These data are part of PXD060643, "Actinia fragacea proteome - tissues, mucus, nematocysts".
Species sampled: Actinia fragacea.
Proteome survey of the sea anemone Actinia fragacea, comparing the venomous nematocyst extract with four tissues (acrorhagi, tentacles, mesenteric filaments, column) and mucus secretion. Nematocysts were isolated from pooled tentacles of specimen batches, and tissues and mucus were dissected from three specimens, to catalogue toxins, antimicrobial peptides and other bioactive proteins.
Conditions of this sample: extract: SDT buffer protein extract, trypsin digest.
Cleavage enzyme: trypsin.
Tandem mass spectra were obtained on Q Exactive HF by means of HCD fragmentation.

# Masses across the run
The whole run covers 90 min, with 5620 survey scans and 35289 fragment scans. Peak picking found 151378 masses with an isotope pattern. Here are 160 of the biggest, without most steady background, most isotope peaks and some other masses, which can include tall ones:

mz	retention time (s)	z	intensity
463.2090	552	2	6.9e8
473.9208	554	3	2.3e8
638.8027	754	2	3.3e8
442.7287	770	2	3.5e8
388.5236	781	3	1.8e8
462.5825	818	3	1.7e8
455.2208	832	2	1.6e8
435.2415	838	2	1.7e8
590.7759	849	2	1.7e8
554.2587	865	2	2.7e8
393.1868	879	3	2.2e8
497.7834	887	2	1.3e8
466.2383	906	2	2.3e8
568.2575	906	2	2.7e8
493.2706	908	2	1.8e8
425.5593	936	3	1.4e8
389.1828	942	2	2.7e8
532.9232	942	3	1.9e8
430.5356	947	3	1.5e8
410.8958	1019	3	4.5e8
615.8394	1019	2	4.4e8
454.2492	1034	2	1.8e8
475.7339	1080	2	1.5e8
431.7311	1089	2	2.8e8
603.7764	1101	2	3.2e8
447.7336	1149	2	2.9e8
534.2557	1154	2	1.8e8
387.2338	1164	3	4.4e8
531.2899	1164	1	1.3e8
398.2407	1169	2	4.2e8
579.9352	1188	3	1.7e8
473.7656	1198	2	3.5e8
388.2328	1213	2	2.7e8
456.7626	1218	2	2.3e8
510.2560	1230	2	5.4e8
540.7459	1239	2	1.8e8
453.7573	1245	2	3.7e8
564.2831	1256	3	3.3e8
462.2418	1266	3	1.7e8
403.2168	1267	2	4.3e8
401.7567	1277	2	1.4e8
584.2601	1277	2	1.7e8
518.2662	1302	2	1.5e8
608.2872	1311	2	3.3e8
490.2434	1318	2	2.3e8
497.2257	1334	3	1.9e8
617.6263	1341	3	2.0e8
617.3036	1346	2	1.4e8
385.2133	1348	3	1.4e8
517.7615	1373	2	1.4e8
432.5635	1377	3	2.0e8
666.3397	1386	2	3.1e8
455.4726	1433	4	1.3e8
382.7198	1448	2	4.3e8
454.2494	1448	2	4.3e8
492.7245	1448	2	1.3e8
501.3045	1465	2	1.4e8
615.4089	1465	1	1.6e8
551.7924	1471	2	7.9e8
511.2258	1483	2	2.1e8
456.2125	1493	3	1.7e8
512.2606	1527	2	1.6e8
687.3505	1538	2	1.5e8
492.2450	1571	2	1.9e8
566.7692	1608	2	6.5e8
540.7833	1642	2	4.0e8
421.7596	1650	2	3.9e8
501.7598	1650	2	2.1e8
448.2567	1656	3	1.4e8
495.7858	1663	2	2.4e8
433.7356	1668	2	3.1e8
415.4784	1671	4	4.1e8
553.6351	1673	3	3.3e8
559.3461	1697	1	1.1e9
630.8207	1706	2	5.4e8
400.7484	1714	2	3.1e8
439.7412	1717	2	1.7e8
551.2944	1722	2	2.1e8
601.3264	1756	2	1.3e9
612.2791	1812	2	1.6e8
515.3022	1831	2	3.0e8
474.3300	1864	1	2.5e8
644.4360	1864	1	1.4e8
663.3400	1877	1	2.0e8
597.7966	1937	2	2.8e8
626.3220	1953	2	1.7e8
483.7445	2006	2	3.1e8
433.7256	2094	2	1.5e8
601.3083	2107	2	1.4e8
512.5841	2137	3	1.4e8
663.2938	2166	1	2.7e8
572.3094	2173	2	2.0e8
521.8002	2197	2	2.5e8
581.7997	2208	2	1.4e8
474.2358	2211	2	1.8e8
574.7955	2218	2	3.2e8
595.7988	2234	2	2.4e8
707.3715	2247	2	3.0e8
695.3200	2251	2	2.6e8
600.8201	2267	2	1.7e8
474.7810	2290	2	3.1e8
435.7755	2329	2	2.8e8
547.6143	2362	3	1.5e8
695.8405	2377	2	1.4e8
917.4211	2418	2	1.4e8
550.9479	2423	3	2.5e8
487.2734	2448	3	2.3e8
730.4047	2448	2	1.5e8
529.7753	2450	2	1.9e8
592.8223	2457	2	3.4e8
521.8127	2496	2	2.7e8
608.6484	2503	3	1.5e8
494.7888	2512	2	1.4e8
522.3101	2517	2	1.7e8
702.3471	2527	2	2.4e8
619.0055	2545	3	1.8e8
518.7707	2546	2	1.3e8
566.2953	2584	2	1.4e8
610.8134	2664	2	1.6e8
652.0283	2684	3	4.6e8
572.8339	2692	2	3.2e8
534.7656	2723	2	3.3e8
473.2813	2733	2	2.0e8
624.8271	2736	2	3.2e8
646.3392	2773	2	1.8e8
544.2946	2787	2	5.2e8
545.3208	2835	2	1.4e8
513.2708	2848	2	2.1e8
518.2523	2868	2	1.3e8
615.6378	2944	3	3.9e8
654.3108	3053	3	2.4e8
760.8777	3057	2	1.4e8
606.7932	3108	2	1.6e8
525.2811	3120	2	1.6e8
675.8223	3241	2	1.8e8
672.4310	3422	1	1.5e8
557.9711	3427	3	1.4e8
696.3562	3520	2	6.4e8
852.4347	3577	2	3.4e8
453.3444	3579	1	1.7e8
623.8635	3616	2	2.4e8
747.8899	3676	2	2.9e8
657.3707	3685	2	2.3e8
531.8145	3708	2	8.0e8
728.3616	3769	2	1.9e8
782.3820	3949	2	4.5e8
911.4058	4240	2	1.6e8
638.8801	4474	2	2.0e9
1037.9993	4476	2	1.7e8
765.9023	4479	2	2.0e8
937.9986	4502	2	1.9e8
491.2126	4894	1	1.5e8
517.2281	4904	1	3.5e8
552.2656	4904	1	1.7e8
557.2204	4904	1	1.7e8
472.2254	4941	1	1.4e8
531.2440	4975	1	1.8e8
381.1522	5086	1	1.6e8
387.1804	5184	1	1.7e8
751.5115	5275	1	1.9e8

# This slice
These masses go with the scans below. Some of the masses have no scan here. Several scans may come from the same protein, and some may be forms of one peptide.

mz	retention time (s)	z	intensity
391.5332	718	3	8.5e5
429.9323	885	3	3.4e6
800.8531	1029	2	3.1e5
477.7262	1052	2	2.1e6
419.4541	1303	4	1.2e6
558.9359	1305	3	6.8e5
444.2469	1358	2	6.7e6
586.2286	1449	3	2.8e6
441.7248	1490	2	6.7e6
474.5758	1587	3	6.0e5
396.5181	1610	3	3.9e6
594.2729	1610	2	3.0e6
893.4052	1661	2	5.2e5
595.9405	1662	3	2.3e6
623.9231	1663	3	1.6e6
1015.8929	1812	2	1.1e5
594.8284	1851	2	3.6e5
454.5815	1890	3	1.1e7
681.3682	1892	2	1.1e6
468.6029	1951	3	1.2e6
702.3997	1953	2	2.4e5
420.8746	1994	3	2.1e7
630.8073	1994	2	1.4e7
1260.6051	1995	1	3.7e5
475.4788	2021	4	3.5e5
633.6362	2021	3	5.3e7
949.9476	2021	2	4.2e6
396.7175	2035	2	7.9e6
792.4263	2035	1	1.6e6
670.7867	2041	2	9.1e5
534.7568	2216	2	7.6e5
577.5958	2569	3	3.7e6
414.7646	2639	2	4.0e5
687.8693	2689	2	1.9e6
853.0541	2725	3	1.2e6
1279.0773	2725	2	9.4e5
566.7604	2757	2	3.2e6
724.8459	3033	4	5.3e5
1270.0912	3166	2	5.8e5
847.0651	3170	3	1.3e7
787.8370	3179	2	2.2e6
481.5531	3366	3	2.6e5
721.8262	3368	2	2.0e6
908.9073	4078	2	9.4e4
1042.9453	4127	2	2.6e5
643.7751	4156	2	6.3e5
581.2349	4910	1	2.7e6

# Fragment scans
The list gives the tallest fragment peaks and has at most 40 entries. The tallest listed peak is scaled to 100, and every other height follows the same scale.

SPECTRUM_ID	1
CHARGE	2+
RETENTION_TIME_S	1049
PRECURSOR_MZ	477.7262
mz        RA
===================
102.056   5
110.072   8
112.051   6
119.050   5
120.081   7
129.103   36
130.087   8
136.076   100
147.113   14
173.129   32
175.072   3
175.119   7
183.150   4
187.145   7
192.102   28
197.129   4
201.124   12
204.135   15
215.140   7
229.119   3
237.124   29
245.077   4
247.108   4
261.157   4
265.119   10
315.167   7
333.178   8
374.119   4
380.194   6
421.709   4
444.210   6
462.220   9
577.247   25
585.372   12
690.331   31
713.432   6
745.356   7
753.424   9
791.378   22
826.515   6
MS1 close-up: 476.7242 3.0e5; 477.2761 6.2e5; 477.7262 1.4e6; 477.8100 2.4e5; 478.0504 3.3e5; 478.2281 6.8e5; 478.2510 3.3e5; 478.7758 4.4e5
Leading candidate: YTIDEEGK - 99%
Peaks accounted for: 102.06 -> imm. E, 129.10 -> y1-H2O, 130.09 -> y1-NH3, 136.08 -> imm. Y, 147.11 -> y1, 187.15 -> int. TI-CO, 197.13 -> int. TI-H2O, 201.12 -> int. ID-CO, 204.14 -> y2, 215.14 -> int. TI, 229.12 -> int. ID, 237.12 -> a2, 245.08 -> int. DE, 247.11 -> b2-H2O, 265.12 -> b2, 315.17 -> y3-H2O, 333.18 -> y3, 374.12 -> int. DEE, 444.21 -> y4-H2O, 462.22 -> y4, 577.25 -> y5, 690.33 -> y6, 791.38 -> y7

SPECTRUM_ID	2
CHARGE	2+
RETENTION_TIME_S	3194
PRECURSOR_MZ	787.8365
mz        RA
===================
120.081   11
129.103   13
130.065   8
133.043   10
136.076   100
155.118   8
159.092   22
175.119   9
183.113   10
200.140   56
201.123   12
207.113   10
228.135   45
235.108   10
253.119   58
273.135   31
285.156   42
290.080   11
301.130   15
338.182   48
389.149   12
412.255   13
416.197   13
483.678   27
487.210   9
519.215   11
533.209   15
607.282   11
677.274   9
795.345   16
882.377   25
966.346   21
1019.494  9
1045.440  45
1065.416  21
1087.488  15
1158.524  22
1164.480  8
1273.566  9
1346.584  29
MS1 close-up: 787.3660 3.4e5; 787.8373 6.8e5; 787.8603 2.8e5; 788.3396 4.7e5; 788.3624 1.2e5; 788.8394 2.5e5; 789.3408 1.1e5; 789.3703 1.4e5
Leading candidate: C(cam)KDC(cam)LC(cam)EVVSAYA - 85%; or anything else - 15%
Peaks accounted for: 133.04 -> a1, 136.08 -> imm. Y, 235.11 -> y2-H2O, 253.12 -> y2, 389.15 -> int. DC(cam)L, 483.68 -> b7++, 533.21 -> b8++, 677.27 -> b5, 966.35 -> b7, 1065.42 -> b8, 1164.48 -> b9

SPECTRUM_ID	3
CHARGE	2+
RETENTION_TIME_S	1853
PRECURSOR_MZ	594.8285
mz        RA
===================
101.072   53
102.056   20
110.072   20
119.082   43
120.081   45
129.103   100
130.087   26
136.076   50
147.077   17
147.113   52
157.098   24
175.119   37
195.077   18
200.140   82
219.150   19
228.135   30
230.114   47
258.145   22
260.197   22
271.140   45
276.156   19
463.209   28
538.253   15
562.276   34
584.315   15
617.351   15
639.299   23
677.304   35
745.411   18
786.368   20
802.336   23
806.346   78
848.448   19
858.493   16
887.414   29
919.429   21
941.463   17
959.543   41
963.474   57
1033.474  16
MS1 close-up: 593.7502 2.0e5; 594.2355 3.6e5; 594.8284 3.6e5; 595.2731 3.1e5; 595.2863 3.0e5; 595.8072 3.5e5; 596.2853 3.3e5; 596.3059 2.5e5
Leading candidate: TQTLQEVEIK - 99%
Peaks accounted for: 101.07 -> imm. Q, 102.06 -> imm. E, 129.10 -> y1-H2O, 130.09 -> y1-NH3, 147.11 -> y1, 230.11 -> b2, 260.20 -> y2, 617.35 -> y5, 745.41 -> y6, 858.49 -> y7, 959.54 -> y8

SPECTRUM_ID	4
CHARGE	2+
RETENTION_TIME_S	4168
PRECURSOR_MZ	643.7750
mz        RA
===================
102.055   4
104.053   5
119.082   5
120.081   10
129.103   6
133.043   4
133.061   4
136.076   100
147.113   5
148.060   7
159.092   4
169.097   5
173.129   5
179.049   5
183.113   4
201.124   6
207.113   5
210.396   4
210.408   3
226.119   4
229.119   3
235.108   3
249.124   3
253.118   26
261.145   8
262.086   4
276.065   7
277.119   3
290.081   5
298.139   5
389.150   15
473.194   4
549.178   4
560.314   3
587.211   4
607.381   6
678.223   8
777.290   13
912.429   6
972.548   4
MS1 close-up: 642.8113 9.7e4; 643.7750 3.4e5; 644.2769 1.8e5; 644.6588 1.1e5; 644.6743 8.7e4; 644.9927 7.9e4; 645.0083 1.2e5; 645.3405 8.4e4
Relative to scan 2, the neutral mass is about 288.12 Da lighter. Shared peaks include that scan's y2. Moved by the same mass: that scan's b5 to 389.15 (b3 here), b7 to 678.22 (b5 here), b8 to 777.29 (b6 here).
Leading candidate: DC(cam)LC(cam)EVVSAYA - 99%
Peaks accounted for: 102.06 -> imm. E, 133.04 -> imm. C(cam), 136.08 -> imm. Y, 201.12 -> int. EV-CO, 229.12 -> int. EV, 235.11 -> y2-H2O, 253.12 -> y2, 262.09 -> int. C(cam)E-CO, 276.07 -> b2, 290.08 -> int. C(cam)E, 389.15 -> b3, 549.18 -> b4, 678.22 -> b5, 777.29 -> b6

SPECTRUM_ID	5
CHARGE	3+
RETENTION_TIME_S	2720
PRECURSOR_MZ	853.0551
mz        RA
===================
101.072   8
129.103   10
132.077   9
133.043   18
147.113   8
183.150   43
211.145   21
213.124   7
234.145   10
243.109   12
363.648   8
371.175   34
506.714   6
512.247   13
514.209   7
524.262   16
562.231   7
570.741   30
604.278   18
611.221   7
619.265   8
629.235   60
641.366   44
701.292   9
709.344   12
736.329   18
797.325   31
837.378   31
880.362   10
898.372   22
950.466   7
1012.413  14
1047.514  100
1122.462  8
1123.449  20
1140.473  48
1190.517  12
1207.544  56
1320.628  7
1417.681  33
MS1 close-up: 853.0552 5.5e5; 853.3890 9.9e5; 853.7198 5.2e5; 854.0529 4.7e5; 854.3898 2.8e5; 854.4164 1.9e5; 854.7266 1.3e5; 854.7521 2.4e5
Leading candidate: (pyro)-QC(cam)NKDPATNQPIC(cam)PLTC(cam)NDLSK - 99%
Peaks accounted for: 101.07 -> imm. Q, 129.10 -> y1-H2O, 133.04 -> imm. C(cam), 147.11 -> y1, 183.15 -> int. PI-CO, 211.15 -> int. PI, 234.15 -> y2, 243.11 -> int. NQ, 363.65 -> b6++, 371.18 -> int. PIC(cam), 506.71 -> b9++, 512.25 -> int. PATNQ, 514.21 -> b4, 524.26 -> y9++, 562.23 -> b10-NH3++, 570.74 -> b10++, 604.28 -> y10++, 611.22 -> b5-H2O, 619.27 -> b11++, 629.24 -> b5, 701.29 -> int. PLTC(cam)ND, 709.34 -> y12++, 736.33 -> y6, 797.33 -> b7, 837.38 -> y7, 880.36 -> b8-H2O, 898.37 -> b8, 950.47 -> y8, 1012.41 -> b9, 1047.51 -> y9, 1122.46 -> b10-H2O, 1123.45 -> b10-NH3, 1140.47 -> b10, 1190.52 -> y10-NH3, 1207.54 -> y10, 1320.63 -> y11, 1417.68 -> y12

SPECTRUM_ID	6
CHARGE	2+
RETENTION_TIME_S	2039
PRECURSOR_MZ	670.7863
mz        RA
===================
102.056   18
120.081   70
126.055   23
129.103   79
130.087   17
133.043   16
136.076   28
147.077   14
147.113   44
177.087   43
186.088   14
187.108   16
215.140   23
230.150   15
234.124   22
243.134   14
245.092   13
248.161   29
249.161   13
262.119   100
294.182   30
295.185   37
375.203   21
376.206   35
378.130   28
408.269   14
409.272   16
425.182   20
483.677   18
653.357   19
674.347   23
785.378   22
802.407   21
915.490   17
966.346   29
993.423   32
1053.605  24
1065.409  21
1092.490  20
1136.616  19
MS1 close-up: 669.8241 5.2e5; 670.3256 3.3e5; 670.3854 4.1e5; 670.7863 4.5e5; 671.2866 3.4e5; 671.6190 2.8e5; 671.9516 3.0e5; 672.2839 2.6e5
Compared with scan 2, this peptide measures about 234.10 Da lighter. Recurring here: that scan's b7, b7++ and b8.
Leading candidate: C(cam)KDC(cam)LC(cam)EVVSA - 55%; or anything else - 45%
Peaks accounted for: 102.06 -> imm. E, 133.04 -> a1, 177.09 -> y2, 483.68 -> b7++, 966.35 -> b7, 1065.41 -> b8

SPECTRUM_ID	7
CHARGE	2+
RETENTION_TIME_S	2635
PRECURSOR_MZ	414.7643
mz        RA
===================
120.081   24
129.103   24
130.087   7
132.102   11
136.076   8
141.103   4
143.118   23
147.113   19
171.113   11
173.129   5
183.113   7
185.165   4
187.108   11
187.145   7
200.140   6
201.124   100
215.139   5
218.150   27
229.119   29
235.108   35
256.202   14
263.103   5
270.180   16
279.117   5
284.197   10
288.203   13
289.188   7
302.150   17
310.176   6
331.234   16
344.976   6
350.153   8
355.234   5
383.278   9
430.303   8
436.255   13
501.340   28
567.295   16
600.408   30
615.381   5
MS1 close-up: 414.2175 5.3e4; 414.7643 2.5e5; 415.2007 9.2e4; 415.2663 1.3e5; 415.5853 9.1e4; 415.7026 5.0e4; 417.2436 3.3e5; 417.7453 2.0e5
Leading candidate: IDVAGKII - 98%
Peaks accounted for: 132.10 -> y1, 201.12 -> a2, 229.12 -> b2, 310.18 -> b3-H2O, 430.30 -> y4, 501.34 -> y5, 600.41 -> y6

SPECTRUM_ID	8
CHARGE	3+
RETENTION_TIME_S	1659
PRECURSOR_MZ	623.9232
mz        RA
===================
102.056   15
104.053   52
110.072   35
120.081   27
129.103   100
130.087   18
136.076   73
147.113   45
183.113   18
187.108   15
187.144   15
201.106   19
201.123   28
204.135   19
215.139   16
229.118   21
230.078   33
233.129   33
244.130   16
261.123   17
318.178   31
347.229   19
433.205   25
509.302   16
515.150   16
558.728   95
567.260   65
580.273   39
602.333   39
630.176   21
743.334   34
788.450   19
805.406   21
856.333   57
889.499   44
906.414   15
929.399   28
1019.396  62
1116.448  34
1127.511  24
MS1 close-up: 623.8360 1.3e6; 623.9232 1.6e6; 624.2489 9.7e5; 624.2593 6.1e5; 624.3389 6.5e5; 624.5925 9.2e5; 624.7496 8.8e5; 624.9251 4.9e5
Leading candidate: LDGC(cam)HC(cam)PTGEYFDNGK - 99%
Peaks accounted for: 102.06 -> imm. E, 110.07 -> imm. H, 120.08 -> imm. F, 129.10 -> y1-H2O, 130.09 -> y1-NH3, 136.08 -> imm. Y, 147.11 -> y1, 187.11 -> y2-NH3, 201.12 -> a2, 204.14 -> y2, 229.12 -> b2, 318.18 -> y3, 433.21 -> y4, 515.15 -> int. GC(cam)HC(cam), 580.27 -> y5, 743.33 -> y6, 929.40 -> y8, 1127.51 -> y10

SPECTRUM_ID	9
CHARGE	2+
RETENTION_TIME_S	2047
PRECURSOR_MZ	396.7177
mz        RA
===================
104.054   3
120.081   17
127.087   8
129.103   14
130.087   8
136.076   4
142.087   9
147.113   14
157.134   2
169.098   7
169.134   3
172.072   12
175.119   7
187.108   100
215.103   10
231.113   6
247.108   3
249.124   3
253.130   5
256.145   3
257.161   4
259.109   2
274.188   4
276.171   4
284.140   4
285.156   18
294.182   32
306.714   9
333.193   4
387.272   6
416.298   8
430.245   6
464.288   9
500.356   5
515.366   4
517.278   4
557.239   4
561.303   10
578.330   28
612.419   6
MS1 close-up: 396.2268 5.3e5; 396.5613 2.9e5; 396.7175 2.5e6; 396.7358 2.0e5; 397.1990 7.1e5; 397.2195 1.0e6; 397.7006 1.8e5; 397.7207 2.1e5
Leading candidate: DVNGIFK - 95%
Peaks accounted for: 120.08 -> imm. F, 129.10 -> y1-H2O, 130.09 -> y1-NH3, 147.11 -> y1, 172.07 -> int. NG, 187.11 -> a2, 215.10 -> b2, 276.17 -> y2-H2O, 285.16 -> int. NGI, 294.18 -> y2, 464.29 -> y4, 561.30 -> y5-NH3, 578.33 -> y5

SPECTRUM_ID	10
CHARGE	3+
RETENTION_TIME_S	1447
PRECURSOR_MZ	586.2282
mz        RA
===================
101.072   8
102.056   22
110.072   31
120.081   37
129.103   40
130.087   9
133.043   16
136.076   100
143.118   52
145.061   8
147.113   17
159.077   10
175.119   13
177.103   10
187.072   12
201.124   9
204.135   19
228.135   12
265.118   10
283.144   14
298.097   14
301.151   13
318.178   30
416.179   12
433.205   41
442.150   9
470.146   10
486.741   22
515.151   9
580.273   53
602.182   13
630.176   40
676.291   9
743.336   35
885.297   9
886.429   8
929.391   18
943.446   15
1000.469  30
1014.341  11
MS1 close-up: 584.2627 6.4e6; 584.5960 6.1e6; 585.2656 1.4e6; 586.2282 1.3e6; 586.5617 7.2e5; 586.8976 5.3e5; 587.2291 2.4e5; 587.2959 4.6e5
Relative to scan 8, the neutral mass is about 113.09 Da lighter. Recurring here: that scan's y1, y2, y3, y4, y5 and y6.
Leading candidate: DGC(cam)HC(cam)PTGEYFDNGK - 99%
Peaks accounted for: 102.06 -> imm. E, 110.07 -> imm. H, 120.08 -> imm. F, 129.10 -> y1-H2O, 130.09 -> y1-NH3, 133.04 -> imm. C(cam), 136.08 -> imm. Y, 145.06 -> a2, 147.11 -> y1, 159.08 -> int. TG, 187.07 -> int. GE, 204.14 -> y2, 298.10 -> int. C(cam)H, 301.15 -> y3-NH3, 318.18 -> y3, 416.18 -> y4-NH3, 433.21 -> y4, 442.15 -> a4, 470.15 -> b4, 515.15 -> int. GC(cam)HC(cam), 580.27 -> y5, 602.18 -> a5, 630.18 -> b5, 743.34 -> y6, 885.30 -> b8, 1014.34 -> b9

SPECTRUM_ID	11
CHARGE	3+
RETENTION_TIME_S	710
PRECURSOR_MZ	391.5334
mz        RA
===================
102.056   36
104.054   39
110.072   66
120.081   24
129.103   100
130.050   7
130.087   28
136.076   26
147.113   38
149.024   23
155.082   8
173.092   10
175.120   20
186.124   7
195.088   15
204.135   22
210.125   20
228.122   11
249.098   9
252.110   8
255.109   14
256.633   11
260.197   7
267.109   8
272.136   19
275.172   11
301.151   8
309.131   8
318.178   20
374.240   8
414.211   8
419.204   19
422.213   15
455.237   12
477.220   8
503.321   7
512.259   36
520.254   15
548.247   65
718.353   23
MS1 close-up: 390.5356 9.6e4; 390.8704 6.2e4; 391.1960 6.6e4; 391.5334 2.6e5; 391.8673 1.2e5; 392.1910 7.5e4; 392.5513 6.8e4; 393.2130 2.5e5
Leading candidate: DRFEIGHNGK - 99%
Peaks accounted for: 102.06 -> imm. E, 110.07 -> imm. H, 120.08 -> imm. F, 129.10 -> y1-H2O, 130.09 -> y1-NH3, 147.11 -> y1, 186.12 -> y2-H2O, 195.09 -> int. GH, 204.14 -> y2, 228.12 -> y4++, 252.11 -> int. HN, 255.11 -> b2-NH3, 256.63 -> y5++, 272.14 -> b2, 301.15 -> y3-NH3, 309.13 -> int. GHN, 318.18 -> y3, 419.20 -> b3, 422.21 -> int. IGHN, 455.24 -> y4, 512.26 -> y5, 520.25 -> a4, 548.25 -> b4, 718.35 -> b6

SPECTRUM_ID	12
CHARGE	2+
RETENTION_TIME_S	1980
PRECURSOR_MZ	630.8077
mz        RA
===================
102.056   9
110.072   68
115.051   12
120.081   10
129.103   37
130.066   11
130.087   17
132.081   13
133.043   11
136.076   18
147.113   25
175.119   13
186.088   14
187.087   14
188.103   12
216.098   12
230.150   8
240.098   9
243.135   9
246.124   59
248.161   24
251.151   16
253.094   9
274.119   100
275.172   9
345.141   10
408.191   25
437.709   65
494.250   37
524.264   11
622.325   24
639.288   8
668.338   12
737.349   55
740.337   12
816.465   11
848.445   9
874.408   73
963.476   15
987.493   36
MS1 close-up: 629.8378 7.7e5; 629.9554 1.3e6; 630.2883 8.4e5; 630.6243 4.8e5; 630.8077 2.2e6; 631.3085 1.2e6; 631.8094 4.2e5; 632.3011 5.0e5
Leading candidate: SWLHDTLC(cam)TK - 99%
Peaks accounted for: 110.07 -> imm. H, 129.10 -> y1-H2O, 130.09 -> y1-NH3, 133.04 -> imm. C(cam), 147.11 -> y1, 230.15 -> y2-H2O, 246.12 -> a2, 248.16 -> y2, 251.15 -> int. LH, 253.09 -> int. HD, 274.12 -> b2, 408.19 -> y3, 437.71 -> y7++, 494.25 -> y8++, 524.26 -> b4, 622.33 -> y5, 639.29 -> b5, 737.35 -> y6, 740.34 -> b6, 874.41 -> y7, 987.49 -> y8

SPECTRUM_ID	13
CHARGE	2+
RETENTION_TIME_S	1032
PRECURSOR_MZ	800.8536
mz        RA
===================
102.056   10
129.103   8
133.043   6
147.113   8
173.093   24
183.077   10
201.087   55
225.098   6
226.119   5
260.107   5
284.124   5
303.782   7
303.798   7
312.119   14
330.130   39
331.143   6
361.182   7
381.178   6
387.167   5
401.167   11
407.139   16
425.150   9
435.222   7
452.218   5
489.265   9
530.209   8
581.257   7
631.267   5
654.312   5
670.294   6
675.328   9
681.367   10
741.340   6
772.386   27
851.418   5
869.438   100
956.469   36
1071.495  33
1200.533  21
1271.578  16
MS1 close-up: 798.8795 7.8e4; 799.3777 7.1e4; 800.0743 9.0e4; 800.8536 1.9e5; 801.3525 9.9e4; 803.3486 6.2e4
Leading candidate: AEEAEDSPPGEAEAAK - 99%
Peaks accounted for: 102.06 -> imm. E, 129.10 -> y1-H2O, 147.11 -> y1, 173.09 -> a2, 183.08 -> b2-H2O, 201.09 -> b2, 284.12 -> int. PGE, 312.12 -> b3-H2O, 330.13 -> b3, 381.18 -> int. PPGE, 401.17 -> b4, 435.22 -> y9++, 452.22 -> int. PPGEA, 489.27 -> y5, 530.21 -> b5, 581.26 -> int. PPGEAE, 675.33 -> y7, 772.39 -> y8, 869.44 -> y9, 956.47 -> y10, 1071.50 -> y11, 1200.53 -> y12, 1271.58 -> y13

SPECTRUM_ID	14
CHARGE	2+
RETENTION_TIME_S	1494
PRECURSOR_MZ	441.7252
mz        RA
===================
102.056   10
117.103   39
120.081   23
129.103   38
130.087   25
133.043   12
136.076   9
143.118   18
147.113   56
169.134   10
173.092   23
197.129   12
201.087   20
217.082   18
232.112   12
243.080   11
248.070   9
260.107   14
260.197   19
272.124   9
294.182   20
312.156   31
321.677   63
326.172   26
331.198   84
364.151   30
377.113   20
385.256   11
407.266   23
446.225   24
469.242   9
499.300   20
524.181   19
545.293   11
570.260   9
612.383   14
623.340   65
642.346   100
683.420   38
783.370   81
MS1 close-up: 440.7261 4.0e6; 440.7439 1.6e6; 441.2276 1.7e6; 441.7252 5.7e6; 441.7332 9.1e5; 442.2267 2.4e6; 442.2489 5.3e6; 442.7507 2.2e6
Leading candidate: VC(cam)SEFLK - 99%
Peaks accounted for: 102.06 -> imm. E, 120.08 -> imm. F, 129.10 -> y1-H2O, 130.09 -> y1-NH3, 133.04 -> imm. C(cam), 147.11 -> y1, 232.11 -> a2, 260.11 -> b2, 260.20 -> y2, 364.15 -> int. SEF, 377.11 -> int. C(cam)SE, 407.27 -> y3, 524.18 -> int. C(cam)SEF, 623.34 -> y5, 783.37 -> y6
Likely interfering peptide: AGLPVDPSK, 2+, precursor 442.25. Ions: 331.20 -> y3, 446.23 -> y4, 545.29 -> y5, 642.35 -> y6

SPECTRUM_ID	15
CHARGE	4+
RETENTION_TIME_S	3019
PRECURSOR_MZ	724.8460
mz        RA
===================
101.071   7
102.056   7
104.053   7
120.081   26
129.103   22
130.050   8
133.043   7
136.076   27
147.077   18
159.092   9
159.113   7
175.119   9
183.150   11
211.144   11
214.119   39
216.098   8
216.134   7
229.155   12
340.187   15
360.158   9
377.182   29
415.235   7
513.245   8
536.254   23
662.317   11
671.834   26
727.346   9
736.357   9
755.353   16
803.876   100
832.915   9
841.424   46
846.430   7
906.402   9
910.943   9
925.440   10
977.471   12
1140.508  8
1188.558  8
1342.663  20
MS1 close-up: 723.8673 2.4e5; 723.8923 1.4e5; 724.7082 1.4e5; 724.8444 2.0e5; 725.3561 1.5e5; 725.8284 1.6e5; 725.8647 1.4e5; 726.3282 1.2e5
Leading candidate: EPSKPQTC(cam)FTLPGESYEDALNRAER picked at isotope +1 - 90%
Peaks accounted for: 101.07 -> imm. Q, 102.06 -> a1, 120.08 -> imm. F, 133.04 -> imm. C(cam), 136.08 -> imm. Y, 175.12 -> y1, 415.24 -> y7++, 536.25 -> y14+++, 662.32 -> y11++, 755.35 -> y13++, 803.88 -> y14++, 910.94 -> y16++

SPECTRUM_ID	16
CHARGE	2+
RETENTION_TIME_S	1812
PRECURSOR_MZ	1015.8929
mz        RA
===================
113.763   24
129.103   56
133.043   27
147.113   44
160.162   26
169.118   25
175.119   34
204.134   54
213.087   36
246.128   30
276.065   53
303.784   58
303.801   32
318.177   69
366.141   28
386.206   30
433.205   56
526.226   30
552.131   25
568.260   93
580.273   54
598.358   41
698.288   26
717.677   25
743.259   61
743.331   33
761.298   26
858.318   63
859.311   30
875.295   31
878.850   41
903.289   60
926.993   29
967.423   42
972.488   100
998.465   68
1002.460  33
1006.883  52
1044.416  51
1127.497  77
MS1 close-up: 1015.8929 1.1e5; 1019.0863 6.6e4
Leading candidate: C(cam)LDGC(cam)HC(cam)PTGEYFDNGK picked at isotope +1 - 90%
Peaks accounted for: 129.10 -> y1-H2O, 133.04 -> a1, 147.11 -> y1, 204.13 -> y2, 246.13 -> a2, 318.18 -> y3, 433.21 -> y4, 580.27 -> y5, 743.26 -> b6, 743.33 -> y6, 875.30 -> a7, 878.85 -> y15++, 903.29 -> b7, 1006.88 -> prec-NH3++, 1127.50 -> y10

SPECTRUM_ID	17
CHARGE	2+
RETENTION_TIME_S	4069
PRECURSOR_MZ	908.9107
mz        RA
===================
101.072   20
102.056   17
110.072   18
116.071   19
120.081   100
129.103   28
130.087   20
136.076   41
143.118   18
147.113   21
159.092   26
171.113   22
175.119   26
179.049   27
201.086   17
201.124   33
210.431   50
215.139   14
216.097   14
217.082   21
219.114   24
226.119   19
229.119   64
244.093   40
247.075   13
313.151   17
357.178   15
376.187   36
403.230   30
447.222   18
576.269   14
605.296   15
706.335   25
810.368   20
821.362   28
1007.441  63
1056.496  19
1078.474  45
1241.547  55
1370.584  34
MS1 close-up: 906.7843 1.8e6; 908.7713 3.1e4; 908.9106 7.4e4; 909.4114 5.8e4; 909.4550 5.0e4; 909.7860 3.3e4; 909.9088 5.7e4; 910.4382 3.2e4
Leading candidate: DLFAEYAWDTSDGAQK - 99%
Peaks accounted for: 101.07 -> imm. Q, 102.06 -> imm. E, 120.08 -> imm. F, 129.10 -> y1-H2O, 130.09 -> y1-NH3, 136.08 -> imm. Y, 147.11 -> y1, 159.09 -> imm. W, 201.09 -> int. AE, 201.12 -> a2, 217.08 -> int. DT, 219.11 -> int. FA, 229.12 -> b2, 244.09 -> int. DGA, 376.19 -> b3, 403.23 -> y4, 447.22 -> b4, 576.27 -> b5, 605.30 -> y6, 706.34 -> y7, 810.37 -> b7, 821.36 -> y8, 1007.44 -> y9, 1078.47 -> y10, 1241.55 -> y11, 1370.58 -> y12

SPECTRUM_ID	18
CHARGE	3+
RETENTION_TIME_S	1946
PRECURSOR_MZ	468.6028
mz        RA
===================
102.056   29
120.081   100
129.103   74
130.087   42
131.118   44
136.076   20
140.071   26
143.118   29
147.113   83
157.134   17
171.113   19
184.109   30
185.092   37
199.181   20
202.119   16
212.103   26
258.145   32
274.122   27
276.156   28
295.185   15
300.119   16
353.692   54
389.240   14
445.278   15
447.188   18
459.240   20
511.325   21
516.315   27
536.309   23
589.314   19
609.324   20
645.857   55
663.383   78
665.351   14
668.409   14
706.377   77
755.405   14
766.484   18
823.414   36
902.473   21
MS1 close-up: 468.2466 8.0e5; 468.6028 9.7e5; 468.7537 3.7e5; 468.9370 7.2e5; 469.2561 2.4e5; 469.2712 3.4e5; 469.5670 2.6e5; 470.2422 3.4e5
Leading candidate: ILRPTSAEFIEK - 99%
Peaks accounted for: 102.06 -> imm. E, 120.08 -> imm. F, 129.10 -> y1-H2O, 130.09 -> y1-NH3, 147.11 -> y1, 199.18 -> a2, 258.15 -> y2-H2O, 276.16 -> y2, 389.24 -> y3, 536.31 -> y4, 589.31 -> y10++, 645.86 -> y11++, 665.35 -> y5, 668.41 -> b6, 823.41 -> y7

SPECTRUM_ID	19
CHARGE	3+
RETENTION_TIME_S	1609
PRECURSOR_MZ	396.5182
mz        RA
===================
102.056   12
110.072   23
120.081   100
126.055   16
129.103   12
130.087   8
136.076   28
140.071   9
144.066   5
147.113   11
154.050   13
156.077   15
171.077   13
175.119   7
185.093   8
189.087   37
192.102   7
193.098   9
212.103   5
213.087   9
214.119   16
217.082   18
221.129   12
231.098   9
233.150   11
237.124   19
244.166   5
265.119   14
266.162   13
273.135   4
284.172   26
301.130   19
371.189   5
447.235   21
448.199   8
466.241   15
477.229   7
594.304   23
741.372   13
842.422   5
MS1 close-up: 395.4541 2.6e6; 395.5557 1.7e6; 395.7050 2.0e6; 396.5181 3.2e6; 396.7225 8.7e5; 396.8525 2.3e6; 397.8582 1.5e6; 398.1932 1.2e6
Leading candidate: SEETFFYHK - 99%
Peaks accounted for: 102.06 -> imm. E, 110.07 -> imm. H, 120.08 -> imm. F, 129.10 -> y1-H2O, 130.09 -> y1-NH3, 136.08 -> imm. Y, 147.11 -> y1, 189.09 -> a2, 213.09 -> int. ET-H2O, 217.08 -> b2, 231.10 -> int. ET, 266.16 -> y2-H2O, 273.14 -> int. YH-CO, 284.17 -> y2, 301.13 -> int. YH, 371.19 -> y5++, 447.24 -> y3, 448.20 -> int. FYH, 477.23 -> y7-H2O++, 594.30 -> y4, 741.37 -> y5, 842.42 -> y6

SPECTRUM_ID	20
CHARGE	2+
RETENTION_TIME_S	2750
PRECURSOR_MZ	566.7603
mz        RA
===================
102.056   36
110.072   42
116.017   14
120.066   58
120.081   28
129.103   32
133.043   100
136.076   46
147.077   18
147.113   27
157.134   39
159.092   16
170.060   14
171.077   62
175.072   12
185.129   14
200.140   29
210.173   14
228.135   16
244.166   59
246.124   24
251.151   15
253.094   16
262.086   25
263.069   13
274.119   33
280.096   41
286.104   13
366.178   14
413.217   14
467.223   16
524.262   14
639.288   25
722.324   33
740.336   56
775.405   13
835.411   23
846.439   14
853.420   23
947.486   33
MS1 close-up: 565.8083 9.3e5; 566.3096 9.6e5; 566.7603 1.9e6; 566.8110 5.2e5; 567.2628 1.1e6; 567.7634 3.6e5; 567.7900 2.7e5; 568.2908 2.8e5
Relative to scan 12, the neutral mass is about 128.09 Da lighter. The peaks in common include that scan's b2, b4, b5 and b6. Moved by the same mass: scan 12's y2 to 120.07 (y1 here), y3 to 280.10 (y2 here).
Leading candidate: SWLHDTLC(cam)T - 99%
Peaks accounted for: 102.06 -> y1-H2O, 110.07 -> imm. H, 120.07 -> y1, 133.04 -> imm. C(cam), 159.09 -> imm. W, 246.12 -> a2, 262.09 -> y2-H2O, 274.12 -> b2, 280.10 -> y2, 366.18 -> int. LHD, 467.22 -> int. LHDT, 524.26 -> b4, 639.29 -> b5, 722.32 -> b6-H2O, 740.34 -> b6, 835.41 -> b7-H2O, 853.42 -> b7

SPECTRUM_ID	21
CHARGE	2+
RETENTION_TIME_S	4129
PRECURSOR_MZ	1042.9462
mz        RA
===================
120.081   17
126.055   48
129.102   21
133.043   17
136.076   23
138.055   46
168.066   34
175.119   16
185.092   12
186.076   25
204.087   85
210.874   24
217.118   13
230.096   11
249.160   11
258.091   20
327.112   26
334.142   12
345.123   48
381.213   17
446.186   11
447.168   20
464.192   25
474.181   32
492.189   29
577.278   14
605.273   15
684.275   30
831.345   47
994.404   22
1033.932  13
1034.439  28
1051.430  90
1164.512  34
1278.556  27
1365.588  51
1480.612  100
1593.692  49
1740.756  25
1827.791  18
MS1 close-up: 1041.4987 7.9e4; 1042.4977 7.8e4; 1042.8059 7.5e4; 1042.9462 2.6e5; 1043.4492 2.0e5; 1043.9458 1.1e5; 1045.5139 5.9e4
Leading candidate: C(cam)PSFLDSNLGYFGYC(cam)ER - 99%
Peaks accounted for: 120.08 -> imm. F, 133.04 -> a1, 136.08 -> imm. Y, 175.12 -> y1, 185.09 -> int. PS, 230.10 -> a2, 258.09 -> b2, 327.11 -> b3-H2O, 345.12 -> b3, 447.17 -> y3-NH3, 464.19 -> y3, 474.18 -> b4-H2O, 492.19 -> b4, 577.28 -> a5, 605.27 -> b5, 684.28 -> y5, 831.35 -> y6, 994.40 -> y7, 1033.93 -> prec-H2O++, 1034.44 -> prec-NH3++, 1051.43 -> y8, 1164.51 -> y9, 1278.56 -> y10, 1365.59 -> y11, 1480.61 -> y12, 1593.69 -> y13, 1740.76 -> y14, 1827.79 -> y15

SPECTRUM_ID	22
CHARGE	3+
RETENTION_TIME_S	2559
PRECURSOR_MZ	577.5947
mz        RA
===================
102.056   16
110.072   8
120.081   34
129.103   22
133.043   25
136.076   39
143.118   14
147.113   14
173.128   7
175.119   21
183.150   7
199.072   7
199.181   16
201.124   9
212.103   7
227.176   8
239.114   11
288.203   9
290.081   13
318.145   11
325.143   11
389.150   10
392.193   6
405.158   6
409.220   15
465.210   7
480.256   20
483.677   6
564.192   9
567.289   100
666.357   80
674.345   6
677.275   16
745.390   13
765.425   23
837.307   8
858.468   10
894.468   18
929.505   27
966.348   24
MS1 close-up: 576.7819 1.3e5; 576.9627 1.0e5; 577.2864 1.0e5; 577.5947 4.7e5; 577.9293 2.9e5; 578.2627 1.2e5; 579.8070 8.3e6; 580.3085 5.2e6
Against scan 2, this peptide measures about 156.10 Da heavier. Recurring here: that scan's b5, b7 and b7++. Shifted by that mass: scan 2's y2 to 409.22 (y3 here).
Leading candidate: C(cam)KDC(cam)LC(cam)EVVSAYAR - 99%
Peaks accounted for: 102.06 -> imm. E, 133.04 -> a1, 136.08 -> imm. Y, 175.12 -> y1, 290.08 -> int. C(cam)E, 389.15 -> int. DC(cam)L, 392.19 -> y3-NH3, 409.22 -> y3, 480.26 -> y4, 483.68 -> b7++, 564.19 -> b4, 567.29 -> y5, 666.36 -> y6, 677.28 -> b5, 765.43 -> y7, 837.31 -> b6, 894.47 -> y8, 966.35 -> b7

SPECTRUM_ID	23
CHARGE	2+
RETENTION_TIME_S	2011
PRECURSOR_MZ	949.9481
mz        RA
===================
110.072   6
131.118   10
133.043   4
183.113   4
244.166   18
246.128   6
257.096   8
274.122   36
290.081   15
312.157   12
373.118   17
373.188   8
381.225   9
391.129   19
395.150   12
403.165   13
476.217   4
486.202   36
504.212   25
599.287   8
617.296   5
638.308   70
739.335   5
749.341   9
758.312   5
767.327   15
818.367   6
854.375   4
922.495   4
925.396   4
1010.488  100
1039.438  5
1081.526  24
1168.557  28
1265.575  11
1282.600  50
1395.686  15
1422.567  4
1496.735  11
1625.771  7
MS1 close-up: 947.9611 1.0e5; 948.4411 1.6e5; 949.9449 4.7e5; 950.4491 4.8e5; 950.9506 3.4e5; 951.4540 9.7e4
Leading candidate: IC(cam)ETINSAPFQPC(cam)HPK - 99%
Peaks accounted for: 110.07 -> imm. H, 133.04 -> imm. C(cam), 244.17 -> y2, 246.13 -> a2, 274.12 -> b2, 290.08 -> int. C(cam)E, 373.12 -> int. C(cam)ET-H2O, 373.19 -> int. PFQ, 381.23 -> y3, 391.13 -> int. C(cam)ET, 395.15 -> int. PC(cam)H, 403.17 -> b3, 476.22 -> a4, 486.20 -> b4-H2O, 504.21 -> b4, 599.29 -> b5-H2O, 617.30 -> b5, 638.31 -> y5, 749.34 -> y6-NH3, 767.33 -> int. PFQPC(cam)H, 818.37 -> b7, 1010.49 -> y8, 1081.53 -> y9, 1168.56 -> y10, 1265.58 -> y11-NH3, 1282.60 -> y11, 1395.69 -> y12, 1496.74 -> y13, 1625.77 -> y14

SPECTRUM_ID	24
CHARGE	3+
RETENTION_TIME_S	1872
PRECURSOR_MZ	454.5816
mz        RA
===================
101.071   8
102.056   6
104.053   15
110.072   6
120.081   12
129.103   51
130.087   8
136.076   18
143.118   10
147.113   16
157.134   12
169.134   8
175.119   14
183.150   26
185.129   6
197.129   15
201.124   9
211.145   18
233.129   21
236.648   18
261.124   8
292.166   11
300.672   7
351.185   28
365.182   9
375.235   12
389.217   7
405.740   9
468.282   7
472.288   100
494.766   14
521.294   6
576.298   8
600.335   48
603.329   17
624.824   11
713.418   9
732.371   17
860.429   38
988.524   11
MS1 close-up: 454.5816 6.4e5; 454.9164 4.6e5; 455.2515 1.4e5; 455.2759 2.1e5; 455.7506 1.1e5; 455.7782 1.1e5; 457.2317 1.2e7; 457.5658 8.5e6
Leading candidate: LPYKQEMPSIR - 99%
Peaks accounted for: 101.07 -> imm. Q, 102.06 -> imm. E, 104.05 -> imm. M, 136.08 -> imm. Y, 175.12 -> y1, 183.15 -> a2, 201.12 -> int. SI, 211.15 -> b2, 233.13 -> int. PY-CO, 236.65 -> y4++, 261.12 -> int. PY, 292.17 -> int. YK, 375.24 -> y3, 389.22 -> int. PYK, 472.29 -> y4, 494.77 -> y8++, 576.30 -> y9++, 603.33 -> y5, 624.82 -> y10++, 732.37 -> y6, 860.43 -> y7, 988.52 -> y8

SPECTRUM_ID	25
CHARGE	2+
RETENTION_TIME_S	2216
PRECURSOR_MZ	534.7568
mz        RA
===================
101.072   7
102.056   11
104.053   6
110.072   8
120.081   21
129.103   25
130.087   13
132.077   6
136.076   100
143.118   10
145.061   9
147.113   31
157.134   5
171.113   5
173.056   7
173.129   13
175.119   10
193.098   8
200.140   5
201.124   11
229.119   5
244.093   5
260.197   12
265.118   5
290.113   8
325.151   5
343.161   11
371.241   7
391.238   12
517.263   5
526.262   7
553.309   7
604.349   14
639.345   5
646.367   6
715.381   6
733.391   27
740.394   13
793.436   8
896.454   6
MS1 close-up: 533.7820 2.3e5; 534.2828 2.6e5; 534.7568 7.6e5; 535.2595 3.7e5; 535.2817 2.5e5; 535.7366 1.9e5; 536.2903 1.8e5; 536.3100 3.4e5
Leading candidate: DGYENVMIK - 99%
Peaks accounted for: 102.06 -> imm. E, 104.05 -> imm. M, 129.10 -> y1-H2O, 130.09 -> y1-NH3, 136.08 -> imm. Y, 145.06 -> a2, 147.11 -> y1, 173.06 -> b2, 244.09 -> int. EN, 260.20 -> y2, 325.15 -> int. ENV-H2O, 343.16 -> int. ENV, 391.24 -> y3, 604.35 -> y5, 715.38 -> y6-H2O, 733.39 -> y6, 896.45 -> y7

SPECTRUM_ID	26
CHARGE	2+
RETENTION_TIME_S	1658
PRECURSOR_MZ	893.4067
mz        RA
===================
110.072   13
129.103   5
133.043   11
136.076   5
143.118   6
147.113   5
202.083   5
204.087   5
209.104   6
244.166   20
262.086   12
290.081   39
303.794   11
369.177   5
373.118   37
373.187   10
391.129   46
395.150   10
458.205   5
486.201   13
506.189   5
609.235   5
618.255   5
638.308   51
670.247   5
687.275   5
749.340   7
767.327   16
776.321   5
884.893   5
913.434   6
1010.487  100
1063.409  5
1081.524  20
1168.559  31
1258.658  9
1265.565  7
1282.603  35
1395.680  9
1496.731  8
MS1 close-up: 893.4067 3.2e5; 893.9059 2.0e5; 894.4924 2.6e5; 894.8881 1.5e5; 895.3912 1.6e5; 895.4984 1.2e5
Relative to scan 23, this peptide measures about 113.08 Da lighter. Shared peaks include scan 23's y2, y5, y8, y9, y10, y11, y12 and y13. Moved by the same mass: that scan's b3 to 290.08 (b2 here), b4 to 391.13 (b3 here).
Leading candidate: C(cam)ETINSAPFQPC(cam)HPK - 99%
Peaks accounted for: 110.07 -> imm. H, 129.10 -> y1-H2O, 133.04 -> a1, 147.11 -> y1, 202.08 -> int. NS, 244.17 -> y2, 262.09 -> a2, 290.08 -> b2, 373.12 -> b3-H2O, 373.19 -> int. PFQ, 391.13 -> b3, 395.15 -> int. PC(cam)H, 486.20 -> b4-H2O, 618.26 -> b5, 638.31 -> y5, 687.28 -> b6-H2O, 749.34 -> y6-NH3, 767.33 -> int. PFQPC(cam)H, 776.32 -> b7, 884.89 -> prec-NH3++, 913.43 -> y7, 1010.49 -> y8, 1081.52 -> y9, 1168.56 -> y10, 1265.57 -> y11-NH3, 1282.60 -> y11, 1395.68 -> y12, 1496.73 -> y13

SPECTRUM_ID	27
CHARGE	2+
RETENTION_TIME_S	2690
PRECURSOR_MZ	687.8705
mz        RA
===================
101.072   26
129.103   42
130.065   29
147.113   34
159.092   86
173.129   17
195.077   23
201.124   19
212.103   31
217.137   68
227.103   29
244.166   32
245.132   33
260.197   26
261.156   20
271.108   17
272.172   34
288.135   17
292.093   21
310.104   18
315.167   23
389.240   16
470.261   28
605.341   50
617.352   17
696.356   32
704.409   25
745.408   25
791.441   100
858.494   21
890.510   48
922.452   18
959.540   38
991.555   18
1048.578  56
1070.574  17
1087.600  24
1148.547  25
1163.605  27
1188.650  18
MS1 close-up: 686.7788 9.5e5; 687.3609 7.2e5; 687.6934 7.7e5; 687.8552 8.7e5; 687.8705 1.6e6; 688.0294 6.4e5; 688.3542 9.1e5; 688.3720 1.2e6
Relative to scan 3, this peptide measures about 186.08 Da heavier. Recurring here: that scan's y1, y2, y5, y6, y7 and y8.
Leading candidate: WTQTLQEVEIK - 99%
Peaks accounted for: 101.07 -> imm. Q, 129.10 -> y1-H2O, 147.11 -> y1, 159.09 -> imm. W, 260.20 -> y2, 288.14 -> b2, 389.24 -> y3, 470.26 -> int. LQEV, 617.35 -> y5, 745.41 -> y6, 858.49 -> y7, 959.54 -> y8, 1070.57 -> y9-NH3, 1087.60 -> y9, 1188.65 -> y10
Likely interfering peptide: NPDGTVSVSFVPR, 2+, precursor 687.85. Ions: 212.10 -> b2, 272.17 -> y2, 605.34 -> y5, 704.41 -> y6, 791.44 -> y7, 890.51 -> y8, 991.56 -> y9, 1048.58 -> y10, 1163.61 -> y11

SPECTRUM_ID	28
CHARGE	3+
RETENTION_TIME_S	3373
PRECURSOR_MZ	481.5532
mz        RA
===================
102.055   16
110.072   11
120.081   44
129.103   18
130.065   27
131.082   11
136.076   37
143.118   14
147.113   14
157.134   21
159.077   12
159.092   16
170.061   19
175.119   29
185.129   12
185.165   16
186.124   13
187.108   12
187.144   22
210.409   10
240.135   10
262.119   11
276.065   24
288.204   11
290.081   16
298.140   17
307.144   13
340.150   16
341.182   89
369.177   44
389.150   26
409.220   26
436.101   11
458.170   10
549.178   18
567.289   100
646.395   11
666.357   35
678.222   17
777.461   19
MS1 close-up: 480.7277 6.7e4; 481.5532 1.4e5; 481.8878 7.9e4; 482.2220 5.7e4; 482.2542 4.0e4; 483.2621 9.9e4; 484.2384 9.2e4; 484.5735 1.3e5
Relative to scan 4, the neutral mass is about 156.10 Da heavier. Shared peaks include scan 4's b2, b3, b4 and b5. Shifted by that mass: that scan's y2 to 409.22 (y3 here).
Leading candidate: DC(cam)LC(cam)EVVSAYAR - 99%
Peaks accounted for: 102.06 -> imm. E, 136.08 -> imm. Y, 175.12 -> y1, 276.07 -> b2, 389.15 -> b3, 409.22 -> y3, 549.18 -> b4, 567.29 -> y5, 666.36 -> y6, 678.22 -> b5

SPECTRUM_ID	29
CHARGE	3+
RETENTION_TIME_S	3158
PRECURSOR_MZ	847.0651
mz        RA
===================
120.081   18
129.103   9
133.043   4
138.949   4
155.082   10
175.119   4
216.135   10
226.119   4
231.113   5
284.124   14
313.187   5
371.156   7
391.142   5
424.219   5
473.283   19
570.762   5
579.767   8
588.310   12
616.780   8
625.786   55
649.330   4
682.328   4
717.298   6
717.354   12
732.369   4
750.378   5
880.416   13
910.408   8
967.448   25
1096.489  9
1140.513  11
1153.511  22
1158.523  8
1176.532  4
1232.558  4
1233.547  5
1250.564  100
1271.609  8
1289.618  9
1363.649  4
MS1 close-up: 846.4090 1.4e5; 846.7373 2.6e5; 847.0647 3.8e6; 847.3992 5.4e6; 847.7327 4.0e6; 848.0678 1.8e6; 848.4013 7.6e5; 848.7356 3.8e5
Leading candidate: EPSKPQTC(cam)FTLPGESYEDALNR - 90%
Peaks accounted for: 120.08 -> imm. F, 133.04 -> imm. C(cam), 155.08 -> int. PG, 175.12 -> y1, 216.14 -> int. SK, 226.12 -> int. PQ, 284.12 -> int. PGE, 313.19 -> int. PSK, 371.16 -> int. PGES, 424.22 -> b4-H2O, 473.28 -> y4, 579.77 -> b10-H2O++, 588.31 -> y5, 616.78 -> y11-H2O++, 625.79 -> y11++, 649.33 -> b6-H2O, 682.33 -> y12++, 717.35 -> y6, 750.38 -> b7-H2O, 880.42 -> y7, 910.41 -> b8-H2O, 967.45 -> y8, 1096.49 -> y9, 1153.51 -> y10, 1158.52 -> b10-H2O, 1176.53 -> b10, 1232.56 -> y11-H2O, 1233.55 -> y11-NH3, 1250.56 -> y11, 1271.61 -> b11-H2O, 1289.62 -> b11, 1363.65 -> y12

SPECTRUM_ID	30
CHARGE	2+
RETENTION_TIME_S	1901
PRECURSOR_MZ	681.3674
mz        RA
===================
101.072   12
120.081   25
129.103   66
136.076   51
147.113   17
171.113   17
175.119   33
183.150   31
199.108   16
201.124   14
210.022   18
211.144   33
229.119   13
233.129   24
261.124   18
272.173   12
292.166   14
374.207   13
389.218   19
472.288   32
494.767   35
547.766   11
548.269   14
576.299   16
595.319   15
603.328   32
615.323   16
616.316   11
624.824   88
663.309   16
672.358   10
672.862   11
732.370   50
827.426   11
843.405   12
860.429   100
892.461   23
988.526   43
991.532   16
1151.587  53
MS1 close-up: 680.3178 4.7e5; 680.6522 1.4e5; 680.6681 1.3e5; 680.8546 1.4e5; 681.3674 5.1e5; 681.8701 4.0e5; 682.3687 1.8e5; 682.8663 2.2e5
The same neutral mass as scan 24, at another charge and at about the same time. Shared peaks include scan 24's y4, y5, y6, y7, y8, y8++, y9++ and y10++.
Leading candidate: LPYKQEMPSIR - 99%
Peaks accounted for: 101.07 -> imm. Q, 136.08 -> imm. Y, 175.12 -> y1, 183.15 -> a2, 201.12 -> int. SI, 211.14 -> b2, 233.13 -> int. PY-CO, 261.12 -> int. PY, 292.17 -> int. YK, 374.21 -> b3, 389.22 -> int. PYK, 472.29 -> y4, 494.77 -> y8++, 576.30 -> y9++, 603.33 -> y5, 616.32 -> y10-NH3++, 624.82 -> y10++, 672.36 -> prec-H2O++, 672.86 -> prec-H2O++ iso1, 732.37 -> y6, 843.41 -> y7-NH3, 860.43 -> y7, 988.53 -> y8, 1151.59 -> y9

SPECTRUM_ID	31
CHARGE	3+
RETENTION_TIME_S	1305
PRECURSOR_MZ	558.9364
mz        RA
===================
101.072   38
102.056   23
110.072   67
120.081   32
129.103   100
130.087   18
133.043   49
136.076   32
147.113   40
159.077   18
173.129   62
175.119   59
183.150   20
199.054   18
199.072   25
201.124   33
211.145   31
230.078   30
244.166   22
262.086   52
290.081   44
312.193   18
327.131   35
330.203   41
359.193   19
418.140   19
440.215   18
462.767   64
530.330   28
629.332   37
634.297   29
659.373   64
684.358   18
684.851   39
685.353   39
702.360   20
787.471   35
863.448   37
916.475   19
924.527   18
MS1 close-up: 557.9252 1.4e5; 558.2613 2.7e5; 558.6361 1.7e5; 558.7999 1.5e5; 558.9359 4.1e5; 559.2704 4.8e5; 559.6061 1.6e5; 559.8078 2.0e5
Leading candidate: C(cam)EQFADHKELIER - 99%
Peaks accounted for: 101.07 -> imm. Q, 102.06 -> imm. E, 110.07 -> imm. H, 120.08 -> imm. F, 133.04 -> a1, 175.12 -> y1, 262.09 -> a2, 290.08 -> b2, 418.14 -> b3, 462.77 -> y7++, 530.33 -> y4, 629.33 -> y10++, 659.37 -> y5, 684.36 -> y11-H2O++, 684.85 -> y11-NH3++, 685.35 -> y11-NH3++ iso1, 787.47 -> y6, 924.53 -> y7

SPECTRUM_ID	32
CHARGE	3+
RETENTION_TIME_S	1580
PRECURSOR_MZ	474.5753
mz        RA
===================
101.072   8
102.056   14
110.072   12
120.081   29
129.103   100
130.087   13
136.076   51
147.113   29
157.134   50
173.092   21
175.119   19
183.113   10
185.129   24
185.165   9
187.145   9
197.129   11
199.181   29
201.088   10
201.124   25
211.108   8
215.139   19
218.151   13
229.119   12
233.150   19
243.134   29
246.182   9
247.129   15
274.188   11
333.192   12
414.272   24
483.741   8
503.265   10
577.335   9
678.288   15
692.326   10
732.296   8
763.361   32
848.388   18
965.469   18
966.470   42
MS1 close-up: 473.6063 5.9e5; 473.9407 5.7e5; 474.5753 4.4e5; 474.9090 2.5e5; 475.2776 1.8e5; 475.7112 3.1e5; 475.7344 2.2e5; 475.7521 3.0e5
Leading candidate: GDGC(cam)KDVLYPVAK - 90%
Peaks accounted for: 129.10 -> y1-H2O, 130.09 -> y1-NH3, 136.08 -> imm. Y, 147.11 -> y1, 201.12 -> y2-NH3, 218.15 -> y2, 414.27 -> y4, 577.34 -> y5, 732.30 -> b7

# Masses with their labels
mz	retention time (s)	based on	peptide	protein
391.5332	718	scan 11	DRFEIGHNGK	L-dopachrome isomerase (A0A6P8HG44)
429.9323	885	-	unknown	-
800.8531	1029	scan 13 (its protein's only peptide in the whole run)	AEEAEDSPPGEAEAAK	histone deacetylase (A0A6P8HG31) (rests on one peptide)
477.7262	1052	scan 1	YTIDEEGK	Uncharacterized protein LOC116298724 (A0A6P8IBY6)
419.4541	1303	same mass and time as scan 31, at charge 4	C(cam)EQFADHKELIER	Uncharacterized protein LOC116298724 (A0A6P8IBY6)
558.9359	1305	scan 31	C(cam)EQFADHKELIER	Uncharacterized protein LOC116298724 (A0A6P8IBY6)
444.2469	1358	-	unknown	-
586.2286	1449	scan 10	DGC(cam)HC(cam)PTGEYFDNGK	Mucin-5AC-like (A0A6P8HLS4)
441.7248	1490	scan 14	VC(cam)SEFLK	Uncharacterized protein LOC116302490 isoform X2 (A0A6P8IM15)
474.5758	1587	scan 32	GDGC(cam)KDVLYPVAK	Uncharacterized protein LOC116295956 (A0A6P8I4Q0)
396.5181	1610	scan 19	SEETFFYHK	Uncharacterized protein LOC116298724 (A0A6P8IBY6)
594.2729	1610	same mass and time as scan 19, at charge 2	SEETFFYHK	Uncharacterized protein LOC116298724 (A0A6P8IBY6)
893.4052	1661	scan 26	C(cam)ETINSAPFQPC(cam)HPK	Mucin-5AC-like (A0A6P8HLS4)
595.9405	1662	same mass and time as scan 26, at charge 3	C(cam)ETINSAPFQPC(cam)HPK	Mucin-5AC-like (A0A6P8HLS4)
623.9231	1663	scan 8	LDGC(cam)HC(cam)PTGEYFDNGK	Mucin-5AC-like (A0A6P8HLS4)
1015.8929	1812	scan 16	C(cam)LDGC(cam)HC(cam)PTGEYFDNGK picked at isotope +1	Mucin-5AC-like (A0A6P8HLS4)
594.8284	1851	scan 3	TQTLQEVEIK	Nuclear migration protein nudC (A0A6P8HF53)
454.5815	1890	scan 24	LPYKQEMPSIR	Mucin-5AC-like (A0A6P8HLS4)
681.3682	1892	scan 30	LPYKQEMPSIR	Mucin-5AC-like (A0A6P8HLS4)
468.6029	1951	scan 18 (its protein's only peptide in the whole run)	ILRPTSAEFIEK	Guanine nucleotide exchange factor MSS4 (A0A6P8IA16) (rests on one peptide)
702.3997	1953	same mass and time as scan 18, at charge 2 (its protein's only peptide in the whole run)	ILRPTSAEFIEK	Guanine nucleotide exchange factor MSS4 (A0A6P8IA16) (rests on one peptide)
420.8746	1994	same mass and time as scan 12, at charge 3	SWLHDTLC(cam)TK	Mucin-5AC-like (A0A6P8HLS4)
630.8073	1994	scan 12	SWLHDTLC(cam)TK	Mucin-5AC-like (A0A6P8HLS4)
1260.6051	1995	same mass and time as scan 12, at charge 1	SWLHDTLC(cam)TK	Mucin-5AC-like (A0A6P8HLS4)
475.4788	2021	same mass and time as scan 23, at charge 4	IC(cam)ETINSAPFQPC(cam)HPK	Mucin-5AC-like (A0A6P8HLS4)
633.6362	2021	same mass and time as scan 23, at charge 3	IC(cam)ETINSAPFQPC(cam)HPK	Mucin-5AC-like (A0A6P8HLS4)
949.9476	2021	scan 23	IC(cam)ETINSAPFQPC(cam)HPK	Mucin-5AC-like (A0A6P8HLS4)
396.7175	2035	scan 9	DVNGIFK	Mucin-5AC-like (A0A6P8HLS4)
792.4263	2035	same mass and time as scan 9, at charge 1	DVNGIFK	Mucin-5AC-like (A0A6P8HLS4)
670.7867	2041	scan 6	C(cam)KDC(cam)LC(cam)EVVSA (uncertain)	Mucin-5AC-like (A0A6P8HLS4), if the peptide is right
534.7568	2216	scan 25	DGYENVMIK	Mucin-5AC-like (A0A6P8HLS4)
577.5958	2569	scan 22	C(cam)KDC(cam)LC(cam)EVVSAYAR	Mucin-5AC-like (A0A6P8HLS4)
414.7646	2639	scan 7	IDVAGKII	Mucin-5AC-like (A0A6P8HLS4)
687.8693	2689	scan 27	WTQTLQEVEIK	Nuclear migration protein nudC (A0A6P8HF53)
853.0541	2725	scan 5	(pyro)-QC(cam)NKDPATNQPIC(cam)PLTC(cam)NDLSK	Mucin-5AC-like (A0A6P8HLS4)
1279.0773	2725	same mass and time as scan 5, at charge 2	(pyro)-QC(cam)NKDPATNQPIC(cam)PLTC(cam)NDLSK	Mucin-5AC-like (A0A6P8HLS4)
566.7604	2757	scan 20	SWLHDTLC(cam)T	Mucin-5AC-like (A0A6P8HLS4)
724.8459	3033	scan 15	EPSKPQTC(cam)FTLPGESYEDALNRAER picked at isotope +1	Mucin-5AC-like (A0A6P8HLS4)
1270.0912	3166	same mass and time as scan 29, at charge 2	EPSKPQTC(cam)FTLPGESYEDALNR	Mucin-5AC-like (A0A6P8HLS4)
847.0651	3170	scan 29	EPSKPQTC(cam)FTLPGESYEDALNR	Mucin-5AC-like (A0A6P8HLS4)
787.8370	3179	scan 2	C(cam)KDC(cam)LC(cam)EVVSAYA	Mucin-5AC-like (A0A6P8HLS4)
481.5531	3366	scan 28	DC(cam)LC(cam)EVVSAYAR	Mucin-5AC-like (A0A6P8HLS4)
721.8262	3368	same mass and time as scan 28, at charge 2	DC(cam)LC(cam)EVVSAYAR	Mucin-5AC-like (A0A6P8HLS4)
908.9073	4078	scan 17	DLFAEYAWDTSDGAQK	Uncharacterized protein LOC116295956 (A0A6P8I4Q0)
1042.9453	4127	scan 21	C(cam)PSFLDSNLGYFGYC(cam)ER	Uncharacterized protein LOC116302490 isoform X2 (A0A6P8IM15)
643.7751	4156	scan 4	DC(cam)LC(cam)EVVSAYA	Mucin-5AC-like (A0A6P8HLS4)
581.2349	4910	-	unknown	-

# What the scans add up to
- Scans 1, 19 and 31: 3 peptides of Uncharacterized protein LOC116298724 (LOC116298724, A0A6P8IBY6, Actinia tenebrosa). These scans cover residues 62-70, 77-84 and 147-159 of its 168 residues.
- Scans 2, 4, 5, 7, 8, 9, 10, 12, 15, 16, 20, 22, 23, 24, 25, 26, 28, 29 and 30: 18 peptides of Mucin-5AC-like (LOC116293413, A0A6P8HLS4, Actinia tenebrosa). These scans cover residues 602-609, 630-640, 659-667, 717-767, 855-871, 1132-1138, 1160-1173 and 1206-1227 of its 1848 residues. Scan 6 may belong here too.
- Scans 3 and 27: 2 peptides of Nuclear migration protein nudC (LOC116291333, A0A6P8HF53, Actinia tenebrosa). These scans cover residues 166-176 of its 322 residues.
- Scans 14 and 21: 2 peptides of Uncharacterized protein LOC116302490 isoform X2 (LOC116302490, A0A6P8IM15, Actinia tenebrosa). These scans cover residues 105-111 and 266-282 of its 372 residues.
- Scans 17 and 32: 2 peptides of Uncharacterized protein LOC116295956 (LOC116295956, A0A6P8I4Q0, Actinia tenebrosa). These scans cover residues 30-45 and 119-131 of its 162 residues.